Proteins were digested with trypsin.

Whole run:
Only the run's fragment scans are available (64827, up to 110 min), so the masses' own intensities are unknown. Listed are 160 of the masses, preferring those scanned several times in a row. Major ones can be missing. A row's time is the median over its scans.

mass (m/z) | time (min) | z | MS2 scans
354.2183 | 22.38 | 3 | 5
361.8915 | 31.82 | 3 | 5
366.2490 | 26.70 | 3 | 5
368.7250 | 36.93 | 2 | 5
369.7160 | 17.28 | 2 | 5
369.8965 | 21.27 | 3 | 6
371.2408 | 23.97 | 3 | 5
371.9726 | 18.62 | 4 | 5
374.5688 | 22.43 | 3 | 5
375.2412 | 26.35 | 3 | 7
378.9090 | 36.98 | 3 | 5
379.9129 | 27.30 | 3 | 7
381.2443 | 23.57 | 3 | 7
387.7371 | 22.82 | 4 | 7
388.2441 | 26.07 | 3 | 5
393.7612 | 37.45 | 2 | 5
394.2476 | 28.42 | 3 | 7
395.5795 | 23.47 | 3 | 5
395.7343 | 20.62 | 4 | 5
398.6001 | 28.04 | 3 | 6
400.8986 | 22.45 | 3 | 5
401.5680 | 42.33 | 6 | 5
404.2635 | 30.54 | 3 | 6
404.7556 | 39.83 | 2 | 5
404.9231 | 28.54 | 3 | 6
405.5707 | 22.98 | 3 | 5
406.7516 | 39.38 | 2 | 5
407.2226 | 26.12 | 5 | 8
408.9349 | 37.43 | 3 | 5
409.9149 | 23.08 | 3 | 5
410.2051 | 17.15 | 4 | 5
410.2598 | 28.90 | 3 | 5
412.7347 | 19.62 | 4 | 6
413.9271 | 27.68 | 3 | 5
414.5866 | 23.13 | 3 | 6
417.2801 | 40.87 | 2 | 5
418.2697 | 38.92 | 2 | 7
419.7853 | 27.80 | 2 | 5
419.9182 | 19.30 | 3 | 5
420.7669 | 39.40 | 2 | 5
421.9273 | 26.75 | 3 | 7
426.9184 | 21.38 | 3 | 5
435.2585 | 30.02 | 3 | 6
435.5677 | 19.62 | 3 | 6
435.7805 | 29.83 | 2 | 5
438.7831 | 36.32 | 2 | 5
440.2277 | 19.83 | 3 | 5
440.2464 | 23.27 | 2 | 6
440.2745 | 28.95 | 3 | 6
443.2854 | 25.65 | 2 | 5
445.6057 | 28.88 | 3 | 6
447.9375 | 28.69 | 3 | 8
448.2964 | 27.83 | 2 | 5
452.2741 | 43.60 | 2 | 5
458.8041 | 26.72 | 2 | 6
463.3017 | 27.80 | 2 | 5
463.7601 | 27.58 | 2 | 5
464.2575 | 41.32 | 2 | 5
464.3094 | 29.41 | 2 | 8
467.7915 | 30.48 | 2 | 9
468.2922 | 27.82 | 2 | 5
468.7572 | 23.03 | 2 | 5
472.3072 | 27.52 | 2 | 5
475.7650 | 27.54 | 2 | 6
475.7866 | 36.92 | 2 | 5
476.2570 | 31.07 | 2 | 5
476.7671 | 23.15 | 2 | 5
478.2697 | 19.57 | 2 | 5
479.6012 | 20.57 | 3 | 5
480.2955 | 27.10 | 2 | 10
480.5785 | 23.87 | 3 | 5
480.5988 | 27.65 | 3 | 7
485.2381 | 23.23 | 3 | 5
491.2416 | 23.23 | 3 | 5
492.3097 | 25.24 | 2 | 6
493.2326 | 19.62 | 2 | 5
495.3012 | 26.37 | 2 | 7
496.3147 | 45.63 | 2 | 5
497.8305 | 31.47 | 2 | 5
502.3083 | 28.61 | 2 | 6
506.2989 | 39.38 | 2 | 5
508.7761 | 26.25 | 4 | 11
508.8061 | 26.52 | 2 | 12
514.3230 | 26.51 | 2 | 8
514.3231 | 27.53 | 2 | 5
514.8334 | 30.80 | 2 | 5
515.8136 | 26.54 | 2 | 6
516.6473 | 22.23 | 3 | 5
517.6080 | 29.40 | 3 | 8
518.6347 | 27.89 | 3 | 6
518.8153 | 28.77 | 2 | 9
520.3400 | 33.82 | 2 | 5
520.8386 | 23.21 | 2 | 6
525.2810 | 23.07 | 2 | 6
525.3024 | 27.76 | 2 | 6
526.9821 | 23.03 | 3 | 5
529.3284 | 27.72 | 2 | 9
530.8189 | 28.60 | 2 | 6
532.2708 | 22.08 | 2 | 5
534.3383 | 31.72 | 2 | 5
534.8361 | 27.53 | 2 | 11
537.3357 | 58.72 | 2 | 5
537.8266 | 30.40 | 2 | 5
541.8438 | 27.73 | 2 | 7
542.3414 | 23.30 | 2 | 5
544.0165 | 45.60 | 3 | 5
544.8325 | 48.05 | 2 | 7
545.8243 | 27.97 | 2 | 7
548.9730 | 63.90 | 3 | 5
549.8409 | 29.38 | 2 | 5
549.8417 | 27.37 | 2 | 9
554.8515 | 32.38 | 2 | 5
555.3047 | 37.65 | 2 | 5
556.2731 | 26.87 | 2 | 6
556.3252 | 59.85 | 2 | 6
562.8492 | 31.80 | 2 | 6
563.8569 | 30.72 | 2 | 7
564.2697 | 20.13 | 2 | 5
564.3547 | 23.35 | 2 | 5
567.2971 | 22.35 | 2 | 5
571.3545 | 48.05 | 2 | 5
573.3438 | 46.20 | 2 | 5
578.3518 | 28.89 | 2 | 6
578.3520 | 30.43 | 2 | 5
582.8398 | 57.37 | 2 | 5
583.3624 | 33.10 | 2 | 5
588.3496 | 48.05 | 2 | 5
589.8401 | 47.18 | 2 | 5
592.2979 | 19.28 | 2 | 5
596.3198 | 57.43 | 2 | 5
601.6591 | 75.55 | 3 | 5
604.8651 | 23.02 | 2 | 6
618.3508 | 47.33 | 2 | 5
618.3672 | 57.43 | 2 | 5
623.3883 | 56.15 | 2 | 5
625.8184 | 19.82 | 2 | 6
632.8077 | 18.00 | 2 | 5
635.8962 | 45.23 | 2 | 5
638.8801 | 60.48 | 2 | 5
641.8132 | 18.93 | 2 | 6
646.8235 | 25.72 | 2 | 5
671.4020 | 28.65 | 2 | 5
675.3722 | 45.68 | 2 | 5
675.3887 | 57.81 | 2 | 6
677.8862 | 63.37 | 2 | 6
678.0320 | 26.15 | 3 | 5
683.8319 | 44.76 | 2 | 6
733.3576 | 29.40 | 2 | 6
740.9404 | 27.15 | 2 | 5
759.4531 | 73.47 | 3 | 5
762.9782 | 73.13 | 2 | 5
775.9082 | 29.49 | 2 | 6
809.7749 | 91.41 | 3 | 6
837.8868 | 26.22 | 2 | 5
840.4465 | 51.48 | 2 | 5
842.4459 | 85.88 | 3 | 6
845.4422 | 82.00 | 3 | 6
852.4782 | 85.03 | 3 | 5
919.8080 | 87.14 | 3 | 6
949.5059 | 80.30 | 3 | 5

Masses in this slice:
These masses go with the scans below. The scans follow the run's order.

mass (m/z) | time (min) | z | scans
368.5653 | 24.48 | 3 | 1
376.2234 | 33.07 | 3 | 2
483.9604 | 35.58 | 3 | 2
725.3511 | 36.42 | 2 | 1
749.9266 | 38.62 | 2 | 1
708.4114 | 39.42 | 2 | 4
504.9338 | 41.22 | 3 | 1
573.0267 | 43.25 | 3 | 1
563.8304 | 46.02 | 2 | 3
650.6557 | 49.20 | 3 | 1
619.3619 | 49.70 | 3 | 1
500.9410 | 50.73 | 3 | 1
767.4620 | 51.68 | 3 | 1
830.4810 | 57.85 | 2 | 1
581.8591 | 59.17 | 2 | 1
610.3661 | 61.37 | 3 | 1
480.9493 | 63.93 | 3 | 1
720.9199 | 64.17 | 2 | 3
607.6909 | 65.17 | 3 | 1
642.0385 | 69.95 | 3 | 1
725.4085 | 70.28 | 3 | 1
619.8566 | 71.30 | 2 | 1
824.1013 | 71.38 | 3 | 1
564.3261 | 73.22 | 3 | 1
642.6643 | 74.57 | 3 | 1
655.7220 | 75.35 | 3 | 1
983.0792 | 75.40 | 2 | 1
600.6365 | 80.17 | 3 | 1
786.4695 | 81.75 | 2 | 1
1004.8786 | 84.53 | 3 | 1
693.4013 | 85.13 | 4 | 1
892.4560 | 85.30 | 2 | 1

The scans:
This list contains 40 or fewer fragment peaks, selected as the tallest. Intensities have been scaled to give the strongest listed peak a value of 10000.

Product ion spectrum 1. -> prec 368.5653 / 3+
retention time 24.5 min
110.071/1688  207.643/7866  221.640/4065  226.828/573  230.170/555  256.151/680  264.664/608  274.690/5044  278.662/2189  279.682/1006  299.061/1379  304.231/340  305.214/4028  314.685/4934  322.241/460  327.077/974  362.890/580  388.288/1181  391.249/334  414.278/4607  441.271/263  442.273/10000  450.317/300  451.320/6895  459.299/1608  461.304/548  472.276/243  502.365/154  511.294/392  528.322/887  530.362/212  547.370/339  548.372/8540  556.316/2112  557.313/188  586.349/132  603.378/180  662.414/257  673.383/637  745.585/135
Putative peptide: (+42.01)-MIIGVPK(+304.21)
Assignment confidence: fairly high
Ions assigned: 451.320 y(1) +K(+304.21); 548.372 y(2) +P; 274.690 y(2)++; 556.316 b(5); 530.362 y(2)-H2O; 528.322 a(5); 362.890 precursor-NH3+++; 305.214 cleaved tag

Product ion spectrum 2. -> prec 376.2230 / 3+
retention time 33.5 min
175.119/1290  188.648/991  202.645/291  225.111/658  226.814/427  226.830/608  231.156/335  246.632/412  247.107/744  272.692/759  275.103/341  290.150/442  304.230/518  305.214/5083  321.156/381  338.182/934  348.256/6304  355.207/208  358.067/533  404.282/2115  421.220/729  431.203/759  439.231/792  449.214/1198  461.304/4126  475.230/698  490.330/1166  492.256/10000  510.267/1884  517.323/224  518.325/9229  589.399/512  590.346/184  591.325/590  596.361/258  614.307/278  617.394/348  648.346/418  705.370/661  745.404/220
Putative peptide: (+304.21)-VGGVATYR
Assignment confidence: high
Ions assigned: 175.119 y(1) +R; 338.182 y(2) +Y; 439.231 y(3) +T; 510.267 y(4) +A; 404.282 b(1) +(+304.21)-V; 461.304 b(2) +G; 518.325 b(3) +G; 617.394 b(4) +V; 321.156 y(2)-NH3; 421.220 y(3)-H2O; 492.256 y(4)-H2O; 246.632 y(4)-H2O++; 591.325 y(5)-H2O; 648.346 y(6)-H2O; 705.370 y(7)-H2O; 490.330 a(3); 589.399 a(4); 305.214 cleaved tag

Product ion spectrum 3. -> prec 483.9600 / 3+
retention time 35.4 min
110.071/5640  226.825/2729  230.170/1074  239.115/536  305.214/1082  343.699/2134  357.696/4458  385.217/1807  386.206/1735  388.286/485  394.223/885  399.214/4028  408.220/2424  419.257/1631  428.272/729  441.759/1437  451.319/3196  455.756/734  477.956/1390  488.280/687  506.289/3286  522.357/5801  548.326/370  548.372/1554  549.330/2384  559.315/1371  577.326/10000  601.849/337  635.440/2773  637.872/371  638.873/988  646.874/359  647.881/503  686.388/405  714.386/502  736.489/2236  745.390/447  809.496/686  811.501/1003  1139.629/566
Putative peptide: (+304.21)-NSAHTLAK(+304.21)
Assignment confidence: high
Ions assigned: 451.319 y(1) +K(+304.21); 522.357 y(2) +A; 635.440 y(3) +L; 736.489 y(4) +T; 419.257 b(1) +(+304.21)-N; 506.289 b(2) +S; 577.326 b(3) +A; 714.386 b(4) +H; 357.696 b(4)++; 408.220 b(5)++ +T; 428.272 y(5)-H2O++; 488.280 b(2)-H2O; 559.315 b(3)-H2O; 399.214 b(5)-H2O++; 455.756 b(6)-H2O++; 549.330 a(3); 686.388 a(4); 477.956 precursor-H2O+++; 239.115 internal HT; 110.071 immonium H; 305.214 cleaved tag

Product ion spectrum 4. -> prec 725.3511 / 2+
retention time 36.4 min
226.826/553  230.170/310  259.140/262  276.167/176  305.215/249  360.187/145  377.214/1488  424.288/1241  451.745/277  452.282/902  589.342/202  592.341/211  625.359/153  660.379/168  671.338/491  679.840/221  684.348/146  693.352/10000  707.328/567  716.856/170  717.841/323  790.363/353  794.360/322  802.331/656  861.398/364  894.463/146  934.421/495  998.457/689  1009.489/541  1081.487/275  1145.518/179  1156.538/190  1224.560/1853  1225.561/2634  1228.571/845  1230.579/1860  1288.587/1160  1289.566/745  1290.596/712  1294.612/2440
Putative peptide: (+304.21)-FGM(+15.99)SSQDTTR
Assignment confidence: high
Ions assigned: 276.167 y(2) +TR; 377.214 y(3) +T; 707.328 y(6) +SQD; 794.360 y(7) +S; 452.282 b(1) +(+304.21)-F; 259.140 y(2)-NH3; 360.187 y(3)-NH3; 934.421 y(9)-CH4SO; 592.341 b(3)-CH4SO; 894.463 b(6)-CH4SO; 1009.489 b(7)-CH4SO; 1156.538 b(8)-H2O; 424.288 a(1); 693.352 precursor-CH4SO++; 305.215 cleaved tag

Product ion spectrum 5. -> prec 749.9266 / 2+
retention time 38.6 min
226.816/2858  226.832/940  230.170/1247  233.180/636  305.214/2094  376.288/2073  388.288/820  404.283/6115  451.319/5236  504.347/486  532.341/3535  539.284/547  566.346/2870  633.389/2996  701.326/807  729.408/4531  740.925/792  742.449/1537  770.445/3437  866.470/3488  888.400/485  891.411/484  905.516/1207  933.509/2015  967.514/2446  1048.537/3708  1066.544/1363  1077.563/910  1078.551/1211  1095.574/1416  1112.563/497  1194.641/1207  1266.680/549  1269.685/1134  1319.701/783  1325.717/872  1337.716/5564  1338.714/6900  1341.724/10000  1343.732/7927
Putative peptide: (+304.21)-VQTHYDK(+304.21)
Assignment confidence: high
Ions assigned: 451.319 y(1) +K(+304.21); 566.346 y(2) +D; 729.408 y(3) +Y; 866.470 y(4) +H; 967.514 y(5) +T; 1095.574 y(6) +Q; 404.283 b(1) +(+304.21)-V; 532.341 b(2) +Q; 633.389 b(3) +T; 770.445 b(4) +H; 933.509 b(5) +Y; 1048.537 b(6) +D; 1077.563 y(6)-H2O; 1078.551 y(6)-NH3; 539.284 y(6)-H2O++; 376.288 a(1); 504.347 a(2); 742.449 a(4); 905.516 a(5); 740.925 precursor-H2O++; 305.214 cleaved tag

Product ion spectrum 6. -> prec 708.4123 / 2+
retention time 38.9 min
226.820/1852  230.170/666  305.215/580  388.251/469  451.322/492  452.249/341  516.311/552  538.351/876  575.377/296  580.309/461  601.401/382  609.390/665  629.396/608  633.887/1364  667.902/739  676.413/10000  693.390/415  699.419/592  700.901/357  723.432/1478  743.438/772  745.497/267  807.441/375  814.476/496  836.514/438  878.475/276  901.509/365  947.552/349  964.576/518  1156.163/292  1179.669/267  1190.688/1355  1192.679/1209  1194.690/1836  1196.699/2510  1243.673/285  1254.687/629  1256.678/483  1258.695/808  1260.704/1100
Putative peptide: (+304.21)-M(+15.99)QINASK(+304.21)
Assignment confidence: high
Ions assigned: 451.322 y(1) +K(+304.21); 538.351 y(2) +S; 609.390 y(3) +A; 723.432 y(4) +N; 836.514 y(5) +I; 964.576 y(6) +Q; 452.249 b(1) +(+304.21)-M(+15.99); 580.309 b(2) +Q; 693.390 b(3) +I; 807.441 b(4) +N; 878.475 b(5) +A; 947.552 y(6)-NH3; 516.311 b(2)-CH4SO; 629.396 b(3)-CH4SO; 743.438 b(4)-CH4SO; 814.476 b(5)-CH4SO; 901.509 b(6)-CH4SO; 676.413 precursor-CH4SO++; 699.419 precursor-H2O++; 305.215 cleaved tag

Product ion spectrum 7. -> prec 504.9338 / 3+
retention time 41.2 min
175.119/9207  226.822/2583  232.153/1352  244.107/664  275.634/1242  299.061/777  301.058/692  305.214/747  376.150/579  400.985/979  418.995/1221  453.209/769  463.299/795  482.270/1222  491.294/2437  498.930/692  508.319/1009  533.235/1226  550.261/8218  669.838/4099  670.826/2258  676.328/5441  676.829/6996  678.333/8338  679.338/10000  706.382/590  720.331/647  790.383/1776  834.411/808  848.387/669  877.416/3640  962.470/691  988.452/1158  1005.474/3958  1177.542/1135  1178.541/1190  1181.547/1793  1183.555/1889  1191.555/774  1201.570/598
Putative peptide: (+304.21)-WQSTRPYDR
Assignment confidence: high
Ions assigned: 175.119 y(1) +R; 453.209 y(3) +YD; 550.261 y(4) +P; 275.634 y(4)++; 491.294 b(1) +(+304.21)-W; 706.382 b(3) +QS; 482.270 b(5)++ +TR; 669.838 b(8)++ +PYD; 533.235 y(4)-NH3; 790.383 y(6)-NH3; 877.416 y(7)-NH3; 1005.474 y(8)-NH3; 463.299 a(1); 498.930 precursor-H2O+++; 376.150 internal PYD; 305.214 cleaved tag

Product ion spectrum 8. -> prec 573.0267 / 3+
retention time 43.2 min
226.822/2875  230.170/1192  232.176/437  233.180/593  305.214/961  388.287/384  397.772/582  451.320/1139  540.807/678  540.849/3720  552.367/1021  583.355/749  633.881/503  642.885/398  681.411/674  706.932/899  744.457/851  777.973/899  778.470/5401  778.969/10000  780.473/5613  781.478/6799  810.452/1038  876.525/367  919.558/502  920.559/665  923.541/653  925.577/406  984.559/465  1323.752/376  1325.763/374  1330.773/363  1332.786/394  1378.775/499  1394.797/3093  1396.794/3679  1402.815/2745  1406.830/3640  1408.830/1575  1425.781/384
Putative peptide: (+304.21)-GK(+304.21)IEETK(+304.21)
Assignment confidence: fairly high
Ions assigned: 451.320 y(1) +K(+304.21); 552.367 y(2) +T; 681.411 y(3) +E; 810.452 y(4) +E; 923.541 y(5) +I; 397.772 b(2)++ +(+304.21)-GK(+304.21); 583.355 b(5)++ +IEE; 633.881 b(6)++ +T; 305.214 cleaved tag

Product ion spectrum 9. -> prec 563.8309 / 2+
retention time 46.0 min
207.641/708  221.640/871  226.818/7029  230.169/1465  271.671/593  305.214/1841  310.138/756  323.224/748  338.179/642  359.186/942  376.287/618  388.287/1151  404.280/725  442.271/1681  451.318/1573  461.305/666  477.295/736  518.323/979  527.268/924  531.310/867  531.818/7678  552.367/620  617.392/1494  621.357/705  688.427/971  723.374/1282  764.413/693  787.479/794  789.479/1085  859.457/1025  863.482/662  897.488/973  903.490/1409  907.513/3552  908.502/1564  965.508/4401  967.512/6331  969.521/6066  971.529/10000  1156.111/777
Same neutral mass as scan 2, at another charge, but 13 min later. Shared peaks include scan 2's b(1), b(2), b(3), b(4) and y(2).
Putative peptide: (+304.21)-VGGVATYR
Assignment confidence: fairly high
Ions assigned: 338.179 y(2) +YR; 723.374 y(7); 404.280 b(1) +(+304.21)-V; 461.305 b(2) +G; 518.323 b(3) +G; 617.392 b(4) +V; 688.427 b(5) +A; 789.479 b(6) +T; 376.287 a(1); 305.214 cleaved tag

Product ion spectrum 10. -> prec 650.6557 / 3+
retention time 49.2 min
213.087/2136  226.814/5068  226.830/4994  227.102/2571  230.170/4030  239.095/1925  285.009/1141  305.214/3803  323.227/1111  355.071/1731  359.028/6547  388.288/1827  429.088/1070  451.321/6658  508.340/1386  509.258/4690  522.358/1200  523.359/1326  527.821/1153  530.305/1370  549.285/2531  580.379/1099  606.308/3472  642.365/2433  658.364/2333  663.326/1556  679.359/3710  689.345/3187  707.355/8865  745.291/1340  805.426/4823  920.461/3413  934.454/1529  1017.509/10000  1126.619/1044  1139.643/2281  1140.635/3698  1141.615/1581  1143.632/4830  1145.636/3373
Putative peptide: (+304.21)-EDGTPEPDFQQQVR
Assignment confidence: high
Ions assigned: 530.305 y(4); 658.364 y(5) +Q; 805.426 y(6) +F; 920.461 y(7) +D; 1017.509 y(8) +P; 509.258 y(8)++; 549.285 b(2) +(+304.21)-ED; 606.308 b(3) +G; 707.355 b(4) +T; 689.345 b(4)-H2O; 679.359 a(4); 305.214 cleaved tag

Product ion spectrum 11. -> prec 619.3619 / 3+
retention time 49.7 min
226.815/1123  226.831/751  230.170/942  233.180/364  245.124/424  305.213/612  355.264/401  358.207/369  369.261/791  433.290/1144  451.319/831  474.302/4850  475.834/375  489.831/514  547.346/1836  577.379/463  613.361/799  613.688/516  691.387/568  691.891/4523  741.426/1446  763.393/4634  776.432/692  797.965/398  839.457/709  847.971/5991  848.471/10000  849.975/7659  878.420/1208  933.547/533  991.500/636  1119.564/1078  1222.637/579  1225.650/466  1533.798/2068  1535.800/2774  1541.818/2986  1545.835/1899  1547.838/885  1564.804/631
Putative peptide: (+304.21)-K(+304.21)QIDSSDVLSR
Assignment confidence: high
Ions assigned: 474.302 y(4); 763.393 y(7) +SSD; 878.420 y(8) +D; 991.500 y(9) +I; 1119.564 y(10) +Q; 369.261 b(1)++ +(+304.21)-K(+304.21); 433.290 b(2)++ +Q; 489.831 b(3)++ +I; 547.346 b(4)++ +D; 691.891 b(7)++ +SSD; 741.426 b(8)++ +V; 797.965 b(9)++ +L; 245.124 y(2)-NH3; 358.207 y(3)-NH3; 613.361 precursor-H2O+++; 613.688 precursor-NH3+++; 305.213 cleaved tag

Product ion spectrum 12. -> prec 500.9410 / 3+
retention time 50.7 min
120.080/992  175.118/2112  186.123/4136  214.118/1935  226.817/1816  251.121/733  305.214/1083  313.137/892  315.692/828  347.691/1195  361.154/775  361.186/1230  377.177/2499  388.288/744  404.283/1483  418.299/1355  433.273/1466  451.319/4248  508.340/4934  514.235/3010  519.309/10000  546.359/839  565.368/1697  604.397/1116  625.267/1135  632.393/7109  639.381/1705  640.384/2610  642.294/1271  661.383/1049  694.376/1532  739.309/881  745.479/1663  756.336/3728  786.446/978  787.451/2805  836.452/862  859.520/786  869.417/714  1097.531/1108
Putative peptide: (+304.21)-VDLLNQHSN(+0.98)R
Assignment confidence: fairly high
Ions assigned: 175.118 y(1) +R; 377.177 y(3) +SN(+0.98); 514.235 y(4) +H; 642.294 y(5) +Q; 756.336 y(6) +N; 869.417 y(7) +L; 1097.531 y(9) +DL; 404.283 b(1) +(+304.21)-V; 519.309 b(2) +D; 632.393 b(3) +L; 745.479 b(4) +L; 859.520 b(5) +N; 625.267 y(5)-NH3; 313.137 y(5)-NH3++; 739.309 y(6)-NH3; 604.397 a(3); 305.214 cleaved tag

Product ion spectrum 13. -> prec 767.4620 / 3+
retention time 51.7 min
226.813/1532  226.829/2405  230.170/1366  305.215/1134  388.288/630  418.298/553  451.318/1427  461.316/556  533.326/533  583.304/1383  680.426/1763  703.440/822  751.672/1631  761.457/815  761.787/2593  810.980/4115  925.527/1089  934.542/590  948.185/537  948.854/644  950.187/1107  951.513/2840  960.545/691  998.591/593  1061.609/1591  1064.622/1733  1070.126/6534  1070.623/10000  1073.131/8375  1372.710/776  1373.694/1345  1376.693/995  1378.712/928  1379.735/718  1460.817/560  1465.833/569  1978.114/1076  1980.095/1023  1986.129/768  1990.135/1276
Putative peptide: (+304.21)-RLEQEIK(+304.21)DTQK(+304.21)
Assignment confidence: high
Ions assigned: 451.318 y(1) +K(+304.21); 680.426 y(3) +TQ; 461.316 b(1) +(+304.21)-R; 703.440 b(3) +LE; 960.545 b(5) +QE; 810.980 b(8)++ +IK(+304.21)D; 925.527 b(10)++ +TQ; 761.457 precursor-H2O+++; 761.787 precursor-NH3+++; 305.215 cleaved tag

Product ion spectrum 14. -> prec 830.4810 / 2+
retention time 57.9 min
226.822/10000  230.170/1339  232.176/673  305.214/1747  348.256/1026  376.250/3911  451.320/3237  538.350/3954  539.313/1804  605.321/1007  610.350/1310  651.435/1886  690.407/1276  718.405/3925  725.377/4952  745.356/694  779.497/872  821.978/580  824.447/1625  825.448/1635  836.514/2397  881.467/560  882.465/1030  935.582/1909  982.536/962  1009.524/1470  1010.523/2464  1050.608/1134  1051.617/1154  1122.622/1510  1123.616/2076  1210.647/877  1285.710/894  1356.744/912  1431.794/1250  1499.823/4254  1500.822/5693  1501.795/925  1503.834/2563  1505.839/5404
Putative peptide: (+304.21)-AYADVGQISK(+304.21)
Assignment confidence: high
Ions assigned: 451.320 y(1) +K(+304.21); 538.350 y(2) +S; 651.435 y(3) +I; 779.497 y(4) +Q; 836.514 y(5) +G; 935.582 y(6) +V; 1050.608 y(7) +D; 376.250 b(1) +(+304.21)-A; 539.313 b(2) +Y; 610.350 b(3) +A; 725.377 b(4) +D; 824.447 b(5) +V; 881.467 b(6) +G; 1009.524 b(7) +Q; 348.256 a(1); 305.214 cleaved tag; 825.448 b(5) isotope; 1051.617 y(7) isotope

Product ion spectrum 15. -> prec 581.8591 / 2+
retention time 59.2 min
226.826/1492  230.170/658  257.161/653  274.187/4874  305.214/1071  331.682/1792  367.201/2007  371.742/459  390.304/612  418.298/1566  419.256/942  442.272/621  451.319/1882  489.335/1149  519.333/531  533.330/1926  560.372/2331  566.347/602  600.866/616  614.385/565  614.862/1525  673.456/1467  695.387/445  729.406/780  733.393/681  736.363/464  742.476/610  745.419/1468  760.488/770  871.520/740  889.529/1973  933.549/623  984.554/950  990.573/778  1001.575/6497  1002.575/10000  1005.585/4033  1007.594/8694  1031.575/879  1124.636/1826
Putative peptide: (+304.21)-IAAISEVR
Assignment confidence: high
Ions assigned: 274.187 y(2) +VR; 745.419 y(7); 418.298 b(1) +(+304.21)-I; 489.335 b(2) +A; 560.372 b(3) +A; 673.456 b(4) +I; 760.488 b(5) +S; 889.529 b(6) +E; 257.161 y(2)-NH3; 742.476 b(5)-H2O; 871.520 b(6)-H2O; 390.304 a(1); 305.214 cleaved tag

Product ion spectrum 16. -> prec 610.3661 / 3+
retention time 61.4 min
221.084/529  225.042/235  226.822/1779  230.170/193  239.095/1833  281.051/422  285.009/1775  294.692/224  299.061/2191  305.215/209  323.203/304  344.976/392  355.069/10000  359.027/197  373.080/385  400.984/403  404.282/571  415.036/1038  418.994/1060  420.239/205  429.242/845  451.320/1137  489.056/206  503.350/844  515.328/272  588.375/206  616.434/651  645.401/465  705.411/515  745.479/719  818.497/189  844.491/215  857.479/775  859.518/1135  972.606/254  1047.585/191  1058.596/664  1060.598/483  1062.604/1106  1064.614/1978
Putative peptide: (+304.21)-VVIENLPDGHK(+304.21)
Assignment confidence: high
Ions assigned: 451.320 y(1) +K(+304.21); 588.375 y(2) +H; 294.692 y(2)++; 645.401 y(3) +G; 323.203 y(3)++; 857.479 y(5) +PD; 429.242 y(5)++; 404.282 b(1) +(+304.21)-V; 503.350 b(2) +V; 616.434 b(3) +I; 745.479 b(4) +E; 859.518 b(5) +N; 972.606 b(6) +L; 420.239 y(5)-H2O++; 305.215 cleaved tag

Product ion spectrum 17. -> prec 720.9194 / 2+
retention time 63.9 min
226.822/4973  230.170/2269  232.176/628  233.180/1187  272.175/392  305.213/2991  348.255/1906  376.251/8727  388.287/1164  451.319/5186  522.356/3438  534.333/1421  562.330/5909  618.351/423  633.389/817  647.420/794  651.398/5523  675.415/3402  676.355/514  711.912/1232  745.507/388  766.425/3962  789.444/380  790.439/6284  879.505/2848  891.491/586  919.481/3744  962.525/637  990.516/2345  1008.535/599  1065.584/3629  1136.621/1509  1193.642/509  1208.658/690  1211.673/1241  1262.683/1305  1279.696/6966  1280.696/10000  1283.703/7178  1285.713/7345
Putative peptide: (+304.21)-AWIDEAK(+304.21)
Assignment confidence: high
Ions assigned: 451.319 y(1) +K(+304.21); 522.356 y(2) +A; 651.398 y(3) +E; 766.425 y(4) +D; 879.505 y(5) +I; 1065.584 y(6) +W; 376.251 b(1) +(+304.21)-A; 562.330 b(2) +W; 675.415 b(3) +I; 790.439 b(4) +D; 919.481 b(5) +E; 990.516 b(6) +A; 633.389 y(3)-H2O; 348.255 a(1); 534.333 a(2); 647.420 a(3); 891.491 a(5); 962.525 a(6); 711.912 precursor-H2O++; 305.213 cleaved tag

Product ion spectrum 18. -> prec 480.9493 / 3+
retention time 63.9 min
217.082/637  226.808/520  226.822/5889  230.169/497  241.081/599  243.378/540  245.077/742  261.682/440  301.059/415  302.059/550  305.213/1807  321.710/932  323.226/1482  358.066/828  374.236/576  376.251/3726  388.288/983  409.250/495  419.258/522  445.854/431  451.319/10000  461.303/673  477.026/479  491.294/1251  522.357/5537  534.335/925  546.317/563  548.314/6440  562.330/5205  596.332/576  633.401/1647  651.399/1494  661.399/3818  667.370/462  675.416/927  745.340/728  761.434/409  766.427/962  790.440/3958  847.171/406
Same neutral mass as scan 17, at another charge and at about the same time. The peaks in common include scan 17's b(1), b(2), b(3), b(4), y(1), y(2), y(3) and y(4).
Putative peptide: (+304.21)-AWIDEAK(+304.21)
Assignment confidence: medium
Other candidates: (+304.21)-WGIEEAK(+304.21) - very low
Another sequence also explains some of the peaks.
Ions assigned (first sequence): 451.319 y(1) +K(+304.21); 522.357 y(2) +A; 261.682 y(2)++; 651.399 y(3) +E; 766.427 y(4) +D; 376.251 b(1) +(+304.21)-A; 562.330 b(2) +W; 675.416 b(3) +I; 790.440 b(4) +D; 534.335 a(2); 217.082 internal DE-CO; 245.077 internal DE; 305.213 cleaved tag

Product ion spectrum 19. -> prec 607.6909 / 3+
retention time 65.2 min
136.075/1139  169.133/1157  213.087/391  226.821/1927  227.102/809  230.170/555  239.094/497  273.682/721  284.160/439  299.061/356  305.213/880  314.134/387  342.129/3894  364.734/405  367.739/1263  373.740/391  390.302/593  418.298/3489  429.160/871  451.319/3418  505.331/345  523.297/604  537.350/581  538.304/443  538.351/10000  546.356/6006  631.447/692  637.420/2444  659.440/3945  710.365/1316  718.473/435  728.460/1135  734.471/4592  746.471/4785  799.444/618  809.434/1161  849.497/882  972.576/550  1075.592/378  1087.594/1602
Putative peptide: (+304.21)-IQISPEDPVSK(+304.21)
Assignment confidence: high
Ions assigned: 451.319 y(1) +K(+304.21); 538.351 y(2) +S; 637.420 y(3) +V; 734.471 y(4) +P; 367.739 y(4)++; 849.497 y(5) +D; 1075.592 y(7) +PE; 538.304 y(7)++; 418.298 b(1) +(+304.21)-I; 546.356 b(2) +Q; 659.440 b(3) +I; 746.471 b(4) +S; 1087.594 b(7) +PED; 728.460 b(4)-H2O; 390.302 a(1); 631.447 a(3); 718.473 a(4); 213.087 internal DP; 227.102 internal PE; 284.160 internal PVS; 314.134 internal SPE; 342.129 internal PED; 429.160 internal SPED; 305.213 cleaved tag

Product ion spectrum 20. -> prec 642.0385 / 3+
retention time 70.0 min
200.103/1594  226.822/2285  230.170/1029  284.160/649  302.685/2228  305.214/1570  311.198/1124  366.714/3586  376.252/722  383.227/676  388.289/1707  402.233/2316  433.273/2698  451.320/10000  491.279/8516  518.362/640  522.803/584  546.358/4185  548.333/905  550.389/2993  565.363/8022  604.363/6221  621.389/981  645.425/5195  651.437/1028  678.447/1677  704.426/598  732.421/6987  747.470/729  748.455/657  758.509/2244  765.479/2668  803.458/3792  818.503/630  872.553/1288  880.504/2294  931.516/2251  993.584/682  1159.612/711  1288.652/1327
Putative peptide: (+304.21)-ADLQAQLDSLNK(+304.21)
Assignment confidence: high
Ions assigned: 451.320 y(1) +K(+304.21); 565.363 y(2) +N; 678.447 y(3) +L; 765.479 y(4) +S; 880.504 y(5) +D; 993.584 y(6) +L; 376.252 b(1) +(+304.21)-A; 491.279 b(2) +D; 604.363 b(3) +L; 732.421 b(4) +Q; 803.458 b(5) +A; 931.516 b(6) +Q; 548.333 y(2)-NH3; 747.470 y(4)-H2O; 748.455 y(4)-NH3; 704.426 a(4); 200.103 internal QA; 305.214 cleaved tag

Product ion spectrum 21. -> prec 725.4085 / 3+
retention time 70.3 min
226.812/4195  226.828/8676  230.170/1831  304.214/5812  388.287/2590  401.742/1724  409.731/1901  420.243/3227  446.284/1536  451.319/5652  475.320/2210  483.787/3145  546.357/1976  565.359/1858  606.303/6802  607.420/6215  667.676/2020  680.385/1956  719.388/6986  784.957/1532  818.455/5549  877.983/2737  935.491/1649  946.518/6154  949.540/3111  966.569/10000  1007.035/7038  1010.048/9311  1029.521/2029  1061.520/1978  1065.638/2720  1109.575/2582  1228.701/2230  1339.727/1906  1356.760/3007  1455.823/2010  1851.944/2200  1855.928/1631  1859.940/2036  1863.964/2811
Putative peptide: (+304.21)-DGEIVQYVPFDK(+304.21)R
Assignment confidence: high
Ions assigned: 607.420 y(2) +K(+304.21)R; 304.214 y(2)++; 966.569 y(5) +PFD; 483.787 y(5)++; 1065.638 y(6) +V; 1228.701 y(7) +Y; 1356.760 y(8) +Q; 1455.823 y(9) +V; 784.957 y(10)++ +I; 877.983 y(12)++ +GE; 420.243 b(1) +(+304.21)-D; 606.303 b(3) +GE; 719.388 b(4) +I; 818.455 b(5) +V; 946.518 b(6) +Q; 1109.575 b(7) +Y; 949.540 y(5)-NH3; 1339.727 y(8)-NH3

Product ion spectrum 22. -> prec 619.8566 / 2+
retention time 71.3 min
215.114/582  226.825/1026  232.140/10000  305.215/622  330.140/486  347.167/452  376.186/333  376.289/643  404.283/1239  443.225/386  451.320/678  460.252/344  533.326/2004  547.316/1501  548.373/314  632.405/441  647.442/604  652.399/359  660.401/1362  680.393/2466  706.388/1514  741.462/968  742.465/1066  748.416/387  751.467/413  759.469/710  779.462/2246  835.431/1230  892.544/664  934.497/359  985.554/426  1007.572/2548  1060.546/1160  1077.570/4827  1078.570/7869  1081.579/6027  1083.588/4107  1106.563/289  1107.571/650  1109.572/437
Putative peptide: (+304.21)-VEFVLDGR
Assignment confidence: high
Ions assigned: 232.140 y(2) +GR; 347.167 y(3) +D; 460.252 y(4) +L; 706.388 y(6) +FV; 835.431 y(7) +E; 404.283 b(1) +(+304.21)-V; 533.326 b(2) +E; 680.393 b(3) +F; 779.462 b(4) +V; 892.544 b(5) +L; 1007.572 b(6) +D; 215.114 y(2)-NH3; 330.140 y(3)-NH3; 443.225 y(4)-NH3; 376.289 a(1); 652.399 a(3); 751.467 a(4); 376.186 internal EFV; 305.215 cleaved tag
Looks chimeric with: (+304.21)-GQGIVLNEPSVVAIR, 3+, precursor 619.37. Ions: 547.316 b(3); 660.401 b(4); 741.462 y(7); 759.469 b(5)

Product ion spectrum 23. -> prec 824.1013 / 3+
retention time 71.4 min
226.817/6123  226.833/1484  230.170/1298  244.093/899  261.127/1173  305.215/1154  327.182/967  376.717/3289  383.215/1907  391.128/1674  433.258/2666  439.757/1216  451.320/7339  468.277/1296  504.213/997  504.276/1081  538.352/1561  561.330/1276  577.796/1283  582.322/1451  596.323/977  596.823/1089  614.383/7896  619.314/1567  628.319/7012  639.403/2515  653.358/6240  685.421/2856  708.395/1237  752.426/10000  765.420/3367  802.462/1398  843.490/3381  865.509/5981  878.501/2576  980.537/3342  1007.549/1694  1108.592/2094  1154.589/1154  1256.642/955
Putative peptide: (+304.21)-QQFGLEM(+15.99)IASENYTSK(+304.21)
Assignment confidence: high
Ions assigned: 451.320 y(1) +K(+304.21); 538.352 y(2) +S; 639.403 y(3) +T; 802.462 y(4) +Y; 561.330 b(2) +(+304.21)-QQ; 708.395 b(3) +F; 765.420 b(4) +G; 878.501 b(5) +L; 1007.549 b(6) +E; 1154.589 b(7) +M(+15.99); 305.215 cleaved tag
Looks chimeric with: (+304.21)-YNAVIDQM(+15.99)LEEGTAYK(+304.21), 3+, precursor 823.77. Ions: 582.322 b(2); 614.383 y(2); 653.358 b(3); 685.421 y(3); 752.426 b(4); 843.490 y(5); 865.509 b(5); 980.537 b(6); 1108.592 b(7)

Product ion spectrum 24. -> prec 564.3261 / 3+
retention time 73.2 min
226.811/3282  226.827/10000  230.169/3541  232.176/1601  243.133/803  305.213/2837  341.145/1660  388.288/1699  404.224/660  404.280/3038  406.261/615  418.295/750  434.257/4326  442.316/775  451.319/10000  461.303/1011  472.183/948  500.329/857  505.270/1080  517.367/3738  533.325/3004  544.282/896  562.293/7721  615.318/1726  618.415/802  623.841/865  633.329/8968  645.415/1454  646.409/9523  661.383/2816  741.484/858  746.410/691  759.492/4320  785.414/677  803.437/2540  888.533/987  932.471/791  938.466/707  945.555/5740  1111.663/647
Putative peptide: (+304.21)-VIELQ(+0.98)GIAGTSAAR
Assignment confidence: high
Ions assigned: 404.224 y(4); 505.270 y(5) +T; 562.293 y(6) +G; 633.329 y(7) +A; 746.410 y(8) +I; 803.437 y(9) +G; 932.471 y(10) +Q(+0.98); 404.280 b(1) +(+304.21)-V; 517.367 b(2) +I; 646.409 b(3) +E; 759.492 b(4) +L; 888.533 b(5) +Q(+0.98); 945.555 b(6) +G; 544.282 y(6)-H2O; 615.318 y(7)-H2O; 785.414 y(9)-H2O; 741.484 b(4)-H2O; 1111.663 b(8)-H2O; 618.415 a(3); 243.133 internal IE; 305.213 cleaved tag

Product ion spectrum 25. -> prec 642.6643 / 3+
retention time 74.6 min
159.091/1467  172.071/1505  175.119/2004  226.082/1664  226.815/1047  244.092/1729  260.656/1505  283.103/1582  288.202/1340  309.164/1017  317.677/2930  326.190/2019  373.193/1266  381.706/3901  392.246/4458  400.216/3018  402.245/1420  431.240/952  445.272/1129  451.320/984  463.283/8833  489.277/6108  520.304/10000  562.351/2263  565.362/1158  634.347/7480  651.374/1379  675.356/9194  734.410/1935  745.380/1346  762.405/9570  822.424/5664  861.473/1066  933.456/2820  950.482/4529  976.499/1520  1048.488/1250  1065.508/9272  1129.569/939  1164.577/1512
Putative peptide: (+304.21)-SAGNQVDQFWSNIR
Assignment confidence: high
Ions assigned: 175.119 y(1) +R; 288.202 y(2) +I; 402.245 y(3) +N; 489.277 y(4) +S; 675.356 y(5) +W; 822.424 y(6) +F; 950.482 y(7) +Q; 1065.508 y(8) +D; 1164.577 y(9) +V; 392.246 b(1) +(+304.21)-S; 463.283 b(2) +A; 520.304 b(3) +G; 634.347 b(4) +N; 762.405 b(5) +Q; 861.473 b(6) +V; 976.499 b(7) +D; 933.456 y(7)-NH3; 1048.488 y(8)-NH3; 445.272 b(2)-H2O; 745.380 b(5)-NH3; 734.410 a(5); 172.071 internal GN; 244.092 internal DQ; 159.091 immonium W

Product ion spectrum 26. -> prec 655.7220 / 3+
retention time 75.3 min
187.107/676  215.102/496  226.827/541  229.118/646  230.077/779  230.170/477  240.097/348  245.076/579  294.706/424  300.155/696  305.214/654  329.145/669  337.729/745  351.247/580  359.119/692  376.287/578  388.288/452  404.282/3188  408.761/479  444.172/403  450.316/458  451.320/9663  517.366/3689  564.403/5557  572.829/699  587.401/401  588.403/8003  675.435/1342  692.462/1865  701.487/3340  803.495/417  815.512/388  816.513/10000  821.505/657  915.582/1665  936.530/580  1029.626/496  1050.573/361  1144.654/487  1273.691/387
Putative peptide: (+304.21)-VIAIDVNDEQLK(+304.21)
Assignment confidence: high
Ions assigned: 451.320 y(1) +K(+304.21); 564.403 y(2) +L; 692.462 y(3) +Q; 821.505 y(4) +E; 936.530 y(5) +D; 1050.573 y(6) +N; 404.282 b(1) +(+304.21)-V; 517.366 b(2) +I; 588.403 b(3) +A; 701.487 b(4) +I; 816.513 b(5) +D; 915.582 b(6) +V; 1029.626 b(7) +N; 1144.654 b(8) +D; 1273.691 b(9) +E; 675.435 y(3)-NH3; 803.495 y(4)-H2O; 376.287 a(1); 187.107 internal DV-CO; 215.102 internal DV; 229.118 internal ID; 230.077 internal ND; 245.076 internal DE; 300.155 internal AID; 329.145 internal DVN; 359.119 internal NDE; 444.172 internal DVND; 305.214 cleaved tag

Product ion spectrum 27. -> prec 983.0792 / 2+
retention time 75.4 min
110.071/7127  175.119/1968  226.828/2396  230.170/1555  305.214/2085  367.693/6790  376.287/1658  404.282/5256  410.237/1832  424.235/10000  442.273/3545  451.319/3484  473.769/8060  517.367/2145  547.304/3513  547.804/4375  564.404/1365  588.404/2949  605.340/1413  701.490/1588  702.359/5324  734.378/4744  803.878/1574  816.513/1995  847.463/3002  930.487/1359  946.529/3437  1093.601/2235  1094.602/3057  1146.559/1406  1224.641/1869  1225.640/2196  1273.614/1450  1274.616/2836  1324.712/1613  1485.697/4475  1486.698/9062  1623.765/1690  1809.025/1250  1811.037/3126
Same neutral mass as scan 26, in a different charge state and at about the same time. Recurring here: scan 26's b(1), b(2), b(3), b(4), b(5), y(1) and y(2).
Putative peptide: (+304.21)-VIAIDVNDEQLK(+304.21)
Assignment confidence: high
Ions assigned: 451.319 y(1) +K(+304.21); 564.404 y(2) +L; 404.282 b(1) +(+304.21)-V; 517.367 b(2) +I; 588.404 b(3) +A; 701.490 b(4) +I; 816.513 b(5) +D; 376.287 a(1); 305.214 cleaved tag
Looks chimeric with: (+304.21)-HYEIVFMVHPDQSEQVPGMIER, 3+, precursor 982.49. Ions: 175.119 y(1); 605.340 b(2); 702.359 y(6); 734.378 b(3); 847.463 b(4); 946.529 b(5); 1093.601 b(6); 1224.641 b(7); 1273.614 y(11); 1485.697 y(13)

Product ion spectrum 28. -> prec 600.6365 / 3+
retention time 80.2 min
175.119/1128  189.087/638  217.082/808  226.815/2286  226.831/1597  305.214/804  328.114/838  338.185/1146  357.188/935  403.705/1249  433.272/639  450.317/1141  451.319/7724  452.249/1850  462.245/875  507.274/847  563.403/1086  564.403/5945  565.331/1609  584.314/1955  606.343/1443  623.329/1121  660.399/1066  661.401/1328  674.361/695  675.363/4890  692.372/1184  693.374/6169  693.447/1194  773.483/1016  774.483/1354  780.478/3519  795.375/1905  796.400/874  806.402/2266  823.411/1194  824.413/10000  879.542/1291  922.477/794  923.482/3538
Putative peptide: (+304.21)-M(+15.99)LPDDIGDWYVR
Assignment confidence: fairly high
Ions assigned: 175.119 y(1) +R; 623.329 y(4) +WYV; 795.375 y(6) +GD; 452.249 b(1) +(+304.21)-M(+15.99); 565.331 b(2) +L; 305.214 cleaved tag

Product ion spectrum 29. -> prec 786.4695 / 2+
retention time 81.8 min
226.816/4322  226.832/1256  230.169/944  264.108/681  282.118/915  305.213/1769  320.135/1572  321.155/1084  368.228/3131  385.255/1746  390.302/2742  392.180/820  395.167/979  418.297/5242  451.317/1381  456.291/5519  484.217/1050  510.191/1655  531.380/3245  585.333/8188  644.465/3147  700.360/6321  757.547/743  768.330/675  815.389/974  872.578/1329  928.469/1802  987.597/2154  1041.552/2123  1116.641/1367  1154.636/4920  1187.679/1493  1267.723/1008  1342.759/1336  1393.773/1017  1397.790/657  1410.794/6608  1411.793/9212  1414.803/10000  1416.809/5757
Putative peptide: (+304.21)-ILIIDDEAPIR
Assignment confidence: high
Ions assigned: 385.255 y(3) +PIR; 456.291 y(4) +A; 585.333 y(5) +E; 700.360 y(6) +D; 815.389 y(7) +D; 928.469 y(8) +I; 1041.552 y(9) +I; 1154.636 y(10) +L; 418.297 b(1) +(+304.21)-I; 531.380 b(2) +L; 644.465 b(3) +I; 757.547 b(4) +I; 872.578 b(5) +D; 987.597 b(6) +D; 1116.641 b(7) +E; 1187.679 b(8) +A; 368.228 y(3)-NH3; 390.302 a(1); 305.213 cleaved tag

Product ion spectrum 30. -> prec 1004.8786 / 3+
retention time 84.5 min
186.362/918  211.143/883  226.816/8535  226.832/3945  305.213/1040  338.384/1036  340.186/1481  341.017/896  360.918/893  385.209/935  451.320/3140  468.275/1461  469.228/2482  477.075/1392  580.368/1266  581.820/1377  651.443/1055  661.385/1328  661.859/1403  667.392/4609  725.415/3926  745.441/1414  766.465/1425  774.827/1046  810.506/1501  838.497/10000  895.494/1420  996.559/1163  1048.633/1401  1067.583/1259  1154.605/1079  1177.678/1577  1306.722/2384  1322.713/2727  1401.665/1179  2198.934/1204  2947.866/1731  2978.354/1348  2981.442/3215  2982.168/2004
Putative peptide: (+304.21)-SLYGLPLEEPSLSPASATEVSEK(+304.21)
Assignment confidence: high
Ions assigned: 451.320 y(1) +K(+304.21); 580.368 y(2) +E; 667.392 y(3) +S; 766.465 y(4) +V; 895.494 y(5) +E; 996.559 y(6) +T; 1067.583 y(7) +A; 1154.605 y(8) +S; 1322.713 y(10) +PA; 661.859 y(10)++; 725.415 b(4); 838.497 b(5) +L; 1048.633 b(7) +PL; 1177.678 b(8) +E; 1306.722 b(9) +E; 810.506 a(5); 211.143 internal LP; 340.186 internal PLE; 385.209 internal PSLS; 469.228 internal PLEE; 305.213 cleaved tag

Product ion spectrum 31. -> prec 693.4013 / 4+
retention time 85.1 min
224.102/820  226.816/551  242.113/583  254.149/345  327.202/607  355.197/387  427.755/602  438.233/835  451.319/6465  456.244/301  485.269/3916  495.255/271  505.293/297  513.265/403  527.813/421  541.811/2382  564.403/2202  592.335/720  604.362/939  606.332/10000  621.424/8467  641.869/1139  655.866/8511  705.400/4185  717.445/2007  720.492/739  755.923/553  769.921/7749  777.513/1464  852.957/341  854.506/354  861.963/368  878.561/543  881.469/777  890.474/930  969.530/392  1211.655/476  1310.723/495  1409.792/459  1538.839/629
Putative peptide: (+304.21)-EAVLHDLEVVEPSGLTGVGLK(+304.21)
Assignment confidence: high
Ions assigned: 451.319 y(1) +K(+304.21); 564.403 y(2) +L; 621.424 y(3) +G; 720.492 y(4) +V; 777.513 y(5) +G; 878.561 y(6) +T; 505.293 b(2) +(+304.21)-EA; 604.362 b(3) +V; 717.445 b(4) +L; 854.506 b(5) +H; 427.755 b(5)++; 969.530 b(6) +D; 485.269 b(6)++; 541.811 b(7)++ +L; 1211.655 b(8) +E; 606.332 b(8)++; 1310.723 b(9) +V; 655.866 b(9)++; 1409.792 b(10) +V; 705.400 b(10)++; 1538.839 b(11) +E; 769.921 b(11)++; 861.963 b(13)++ +PS; 890.474 b(14)++ +G; 852.957 b(13)-H2O++; 881.469 b(14)-H2O++; 224.102 internal PSG-H2O; 242.113 internal PSG; 327.202 internal GVGL; 355.197 internal PSGL; 456.244 internal PSGLT; 513.265 internal PSGLTG

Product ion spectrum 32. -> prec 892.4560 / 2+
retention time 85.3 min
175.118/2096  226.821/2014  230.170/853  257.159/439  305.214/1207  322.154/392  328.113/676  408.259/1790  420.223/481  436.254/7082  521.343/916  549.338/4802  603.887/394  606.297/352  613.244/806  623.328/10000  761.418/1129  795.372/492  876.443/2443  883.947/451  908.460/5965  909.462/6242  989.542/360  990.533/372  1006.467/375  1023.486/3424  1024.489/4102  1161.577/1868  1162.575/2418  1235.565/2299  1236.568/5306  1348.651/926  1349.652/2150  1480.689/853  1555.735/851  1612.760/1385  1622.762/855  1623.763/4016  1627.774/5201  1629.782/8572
Compared with scan 28, the neutral mass is about 15.99 Da lighter. The peaks in common include scan 28's y(1), y(4) and y(6). Moved by the same mass: scan 28's b(1) to 436.254, b(2) to 549.338.
Putative peptide: (+304.21)-MLPDDIGDWYVR
Assignment confidence: high
Ions assigned: 175.118 y(1) +R; 623.328 y(4) +WYV; 795.372 y(6) +GD; 908.460 y(7) +I; 1023.486 y(8) +D; 1235.565 y(10) +PD; 1348.651 y(11) +L; 436.254 b(1) +(+304.21)-M; 549.338 b(2) +L; 761.418 b(4) +PD; 876.443 b(5) +D; 1161.577 b(8) +IGD; 257.159 y(2)-NH3; 420.223 y(3)-NH3; 606.297 y(4)-NH3; 1006.467 y(8)-NH3; 408.259 a(1); 521.343 a(2); 328.113 internal PDD; 613.244 internal PDDIGD; 305.214 cleaved tag; 909.462 y(7) isotope; 1024.489 y(8) isotope; 1162.575 b(8) isotope

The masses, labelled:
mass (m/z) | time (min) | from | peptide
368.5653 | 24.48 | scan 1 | (+42.01)-MIIGVPK(+304.21)
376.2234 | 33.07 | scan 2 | (+304.21)-VGGVATYR
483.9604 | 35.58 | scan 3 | (+304.21)-NSAHTLAK(+304.21)
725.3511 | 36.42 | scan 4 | (+304.21)-FGM(+15.99)SSQDTTR
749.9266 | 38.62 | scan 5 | (+304.21)-VQTHYDK(+304.21)
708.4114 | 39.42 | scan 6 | (+304.21)-M(+15.99)QINASK(+304.21)
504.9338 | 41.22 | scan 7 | (+304.21)-WQSTRPYDR
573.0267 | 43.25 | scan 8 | (+304.21)-GK(+304.21)IEETK(+304.21)
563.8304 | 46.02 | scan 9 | (+304.21)-VGGVATYR
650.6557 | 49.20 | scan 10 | (+304.21)-EDGTPEPDFQQQVR
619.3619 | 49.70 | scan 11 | (+304.21)-K(+304.21)QIDSSDVLSR
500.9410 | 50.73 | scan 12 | (+304.21)-VDLLNQHSN(+0.98)R
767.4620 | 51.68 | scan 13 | (+304.21)-RLEQEIK(+304.21)DTQK(+304.21)
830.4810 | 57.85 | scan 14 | (+304.21)-AYADVGQISK(+304.21)
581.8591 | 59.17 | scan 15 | (+304.21)-IAAISEVR
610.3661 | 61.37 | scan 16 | (+304.21)-VVIENLPDGHK(+304.21)
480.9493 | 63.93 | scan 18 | (+304.21)-AWIDEAK(+304.21) (uncertain)
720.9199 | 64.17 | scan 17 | (+304.21)-AWIDEAK(+304.21)
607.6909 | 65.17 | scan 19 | (+304.21)-IQISPEDPVSK(+304.21)
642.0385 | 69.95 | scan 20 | (+304.21)-ADLQAQLDSLNK(+304.21)
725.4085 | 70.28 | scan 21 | (+304.21)-DGEIVQYVPFDK(+304.21)R
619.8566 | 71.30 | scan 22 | (+304.21)-VEFVLDGR
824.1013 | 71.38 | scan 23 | (+304.21)-QQFGLEM(+15.99)IASENYTSK(+304.21)
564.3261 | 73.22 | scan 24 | (+304.21)-VIELQ(+0.98)GIAGTSAAR
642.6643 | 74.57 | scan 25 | (+304.21)-SAGNQVDQFWSNIR
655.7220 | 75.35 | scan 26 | (+304.21)-VIAIDVNDEQLK(+304.21)
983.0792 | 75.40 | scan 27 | (+304.21)-VIAIDVNDEQLK(+304.21)
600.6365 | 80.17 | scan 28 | (+304.21)-M(+15.99)LPDDIGDWYVR
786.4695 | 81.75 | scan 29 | (+304.21)-ILIIDDEAPIR
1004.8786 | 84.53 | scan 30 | (+304.21)-SLYGLPLEEPSLSPASATEVSEK(+304.21)
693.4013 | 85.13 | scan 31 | (+304.21)-EAVLHDLEVVEPSGLTGVGLK(+304.21)
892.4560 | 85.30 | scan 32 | (+304.21)-MLPDDIGDWYVR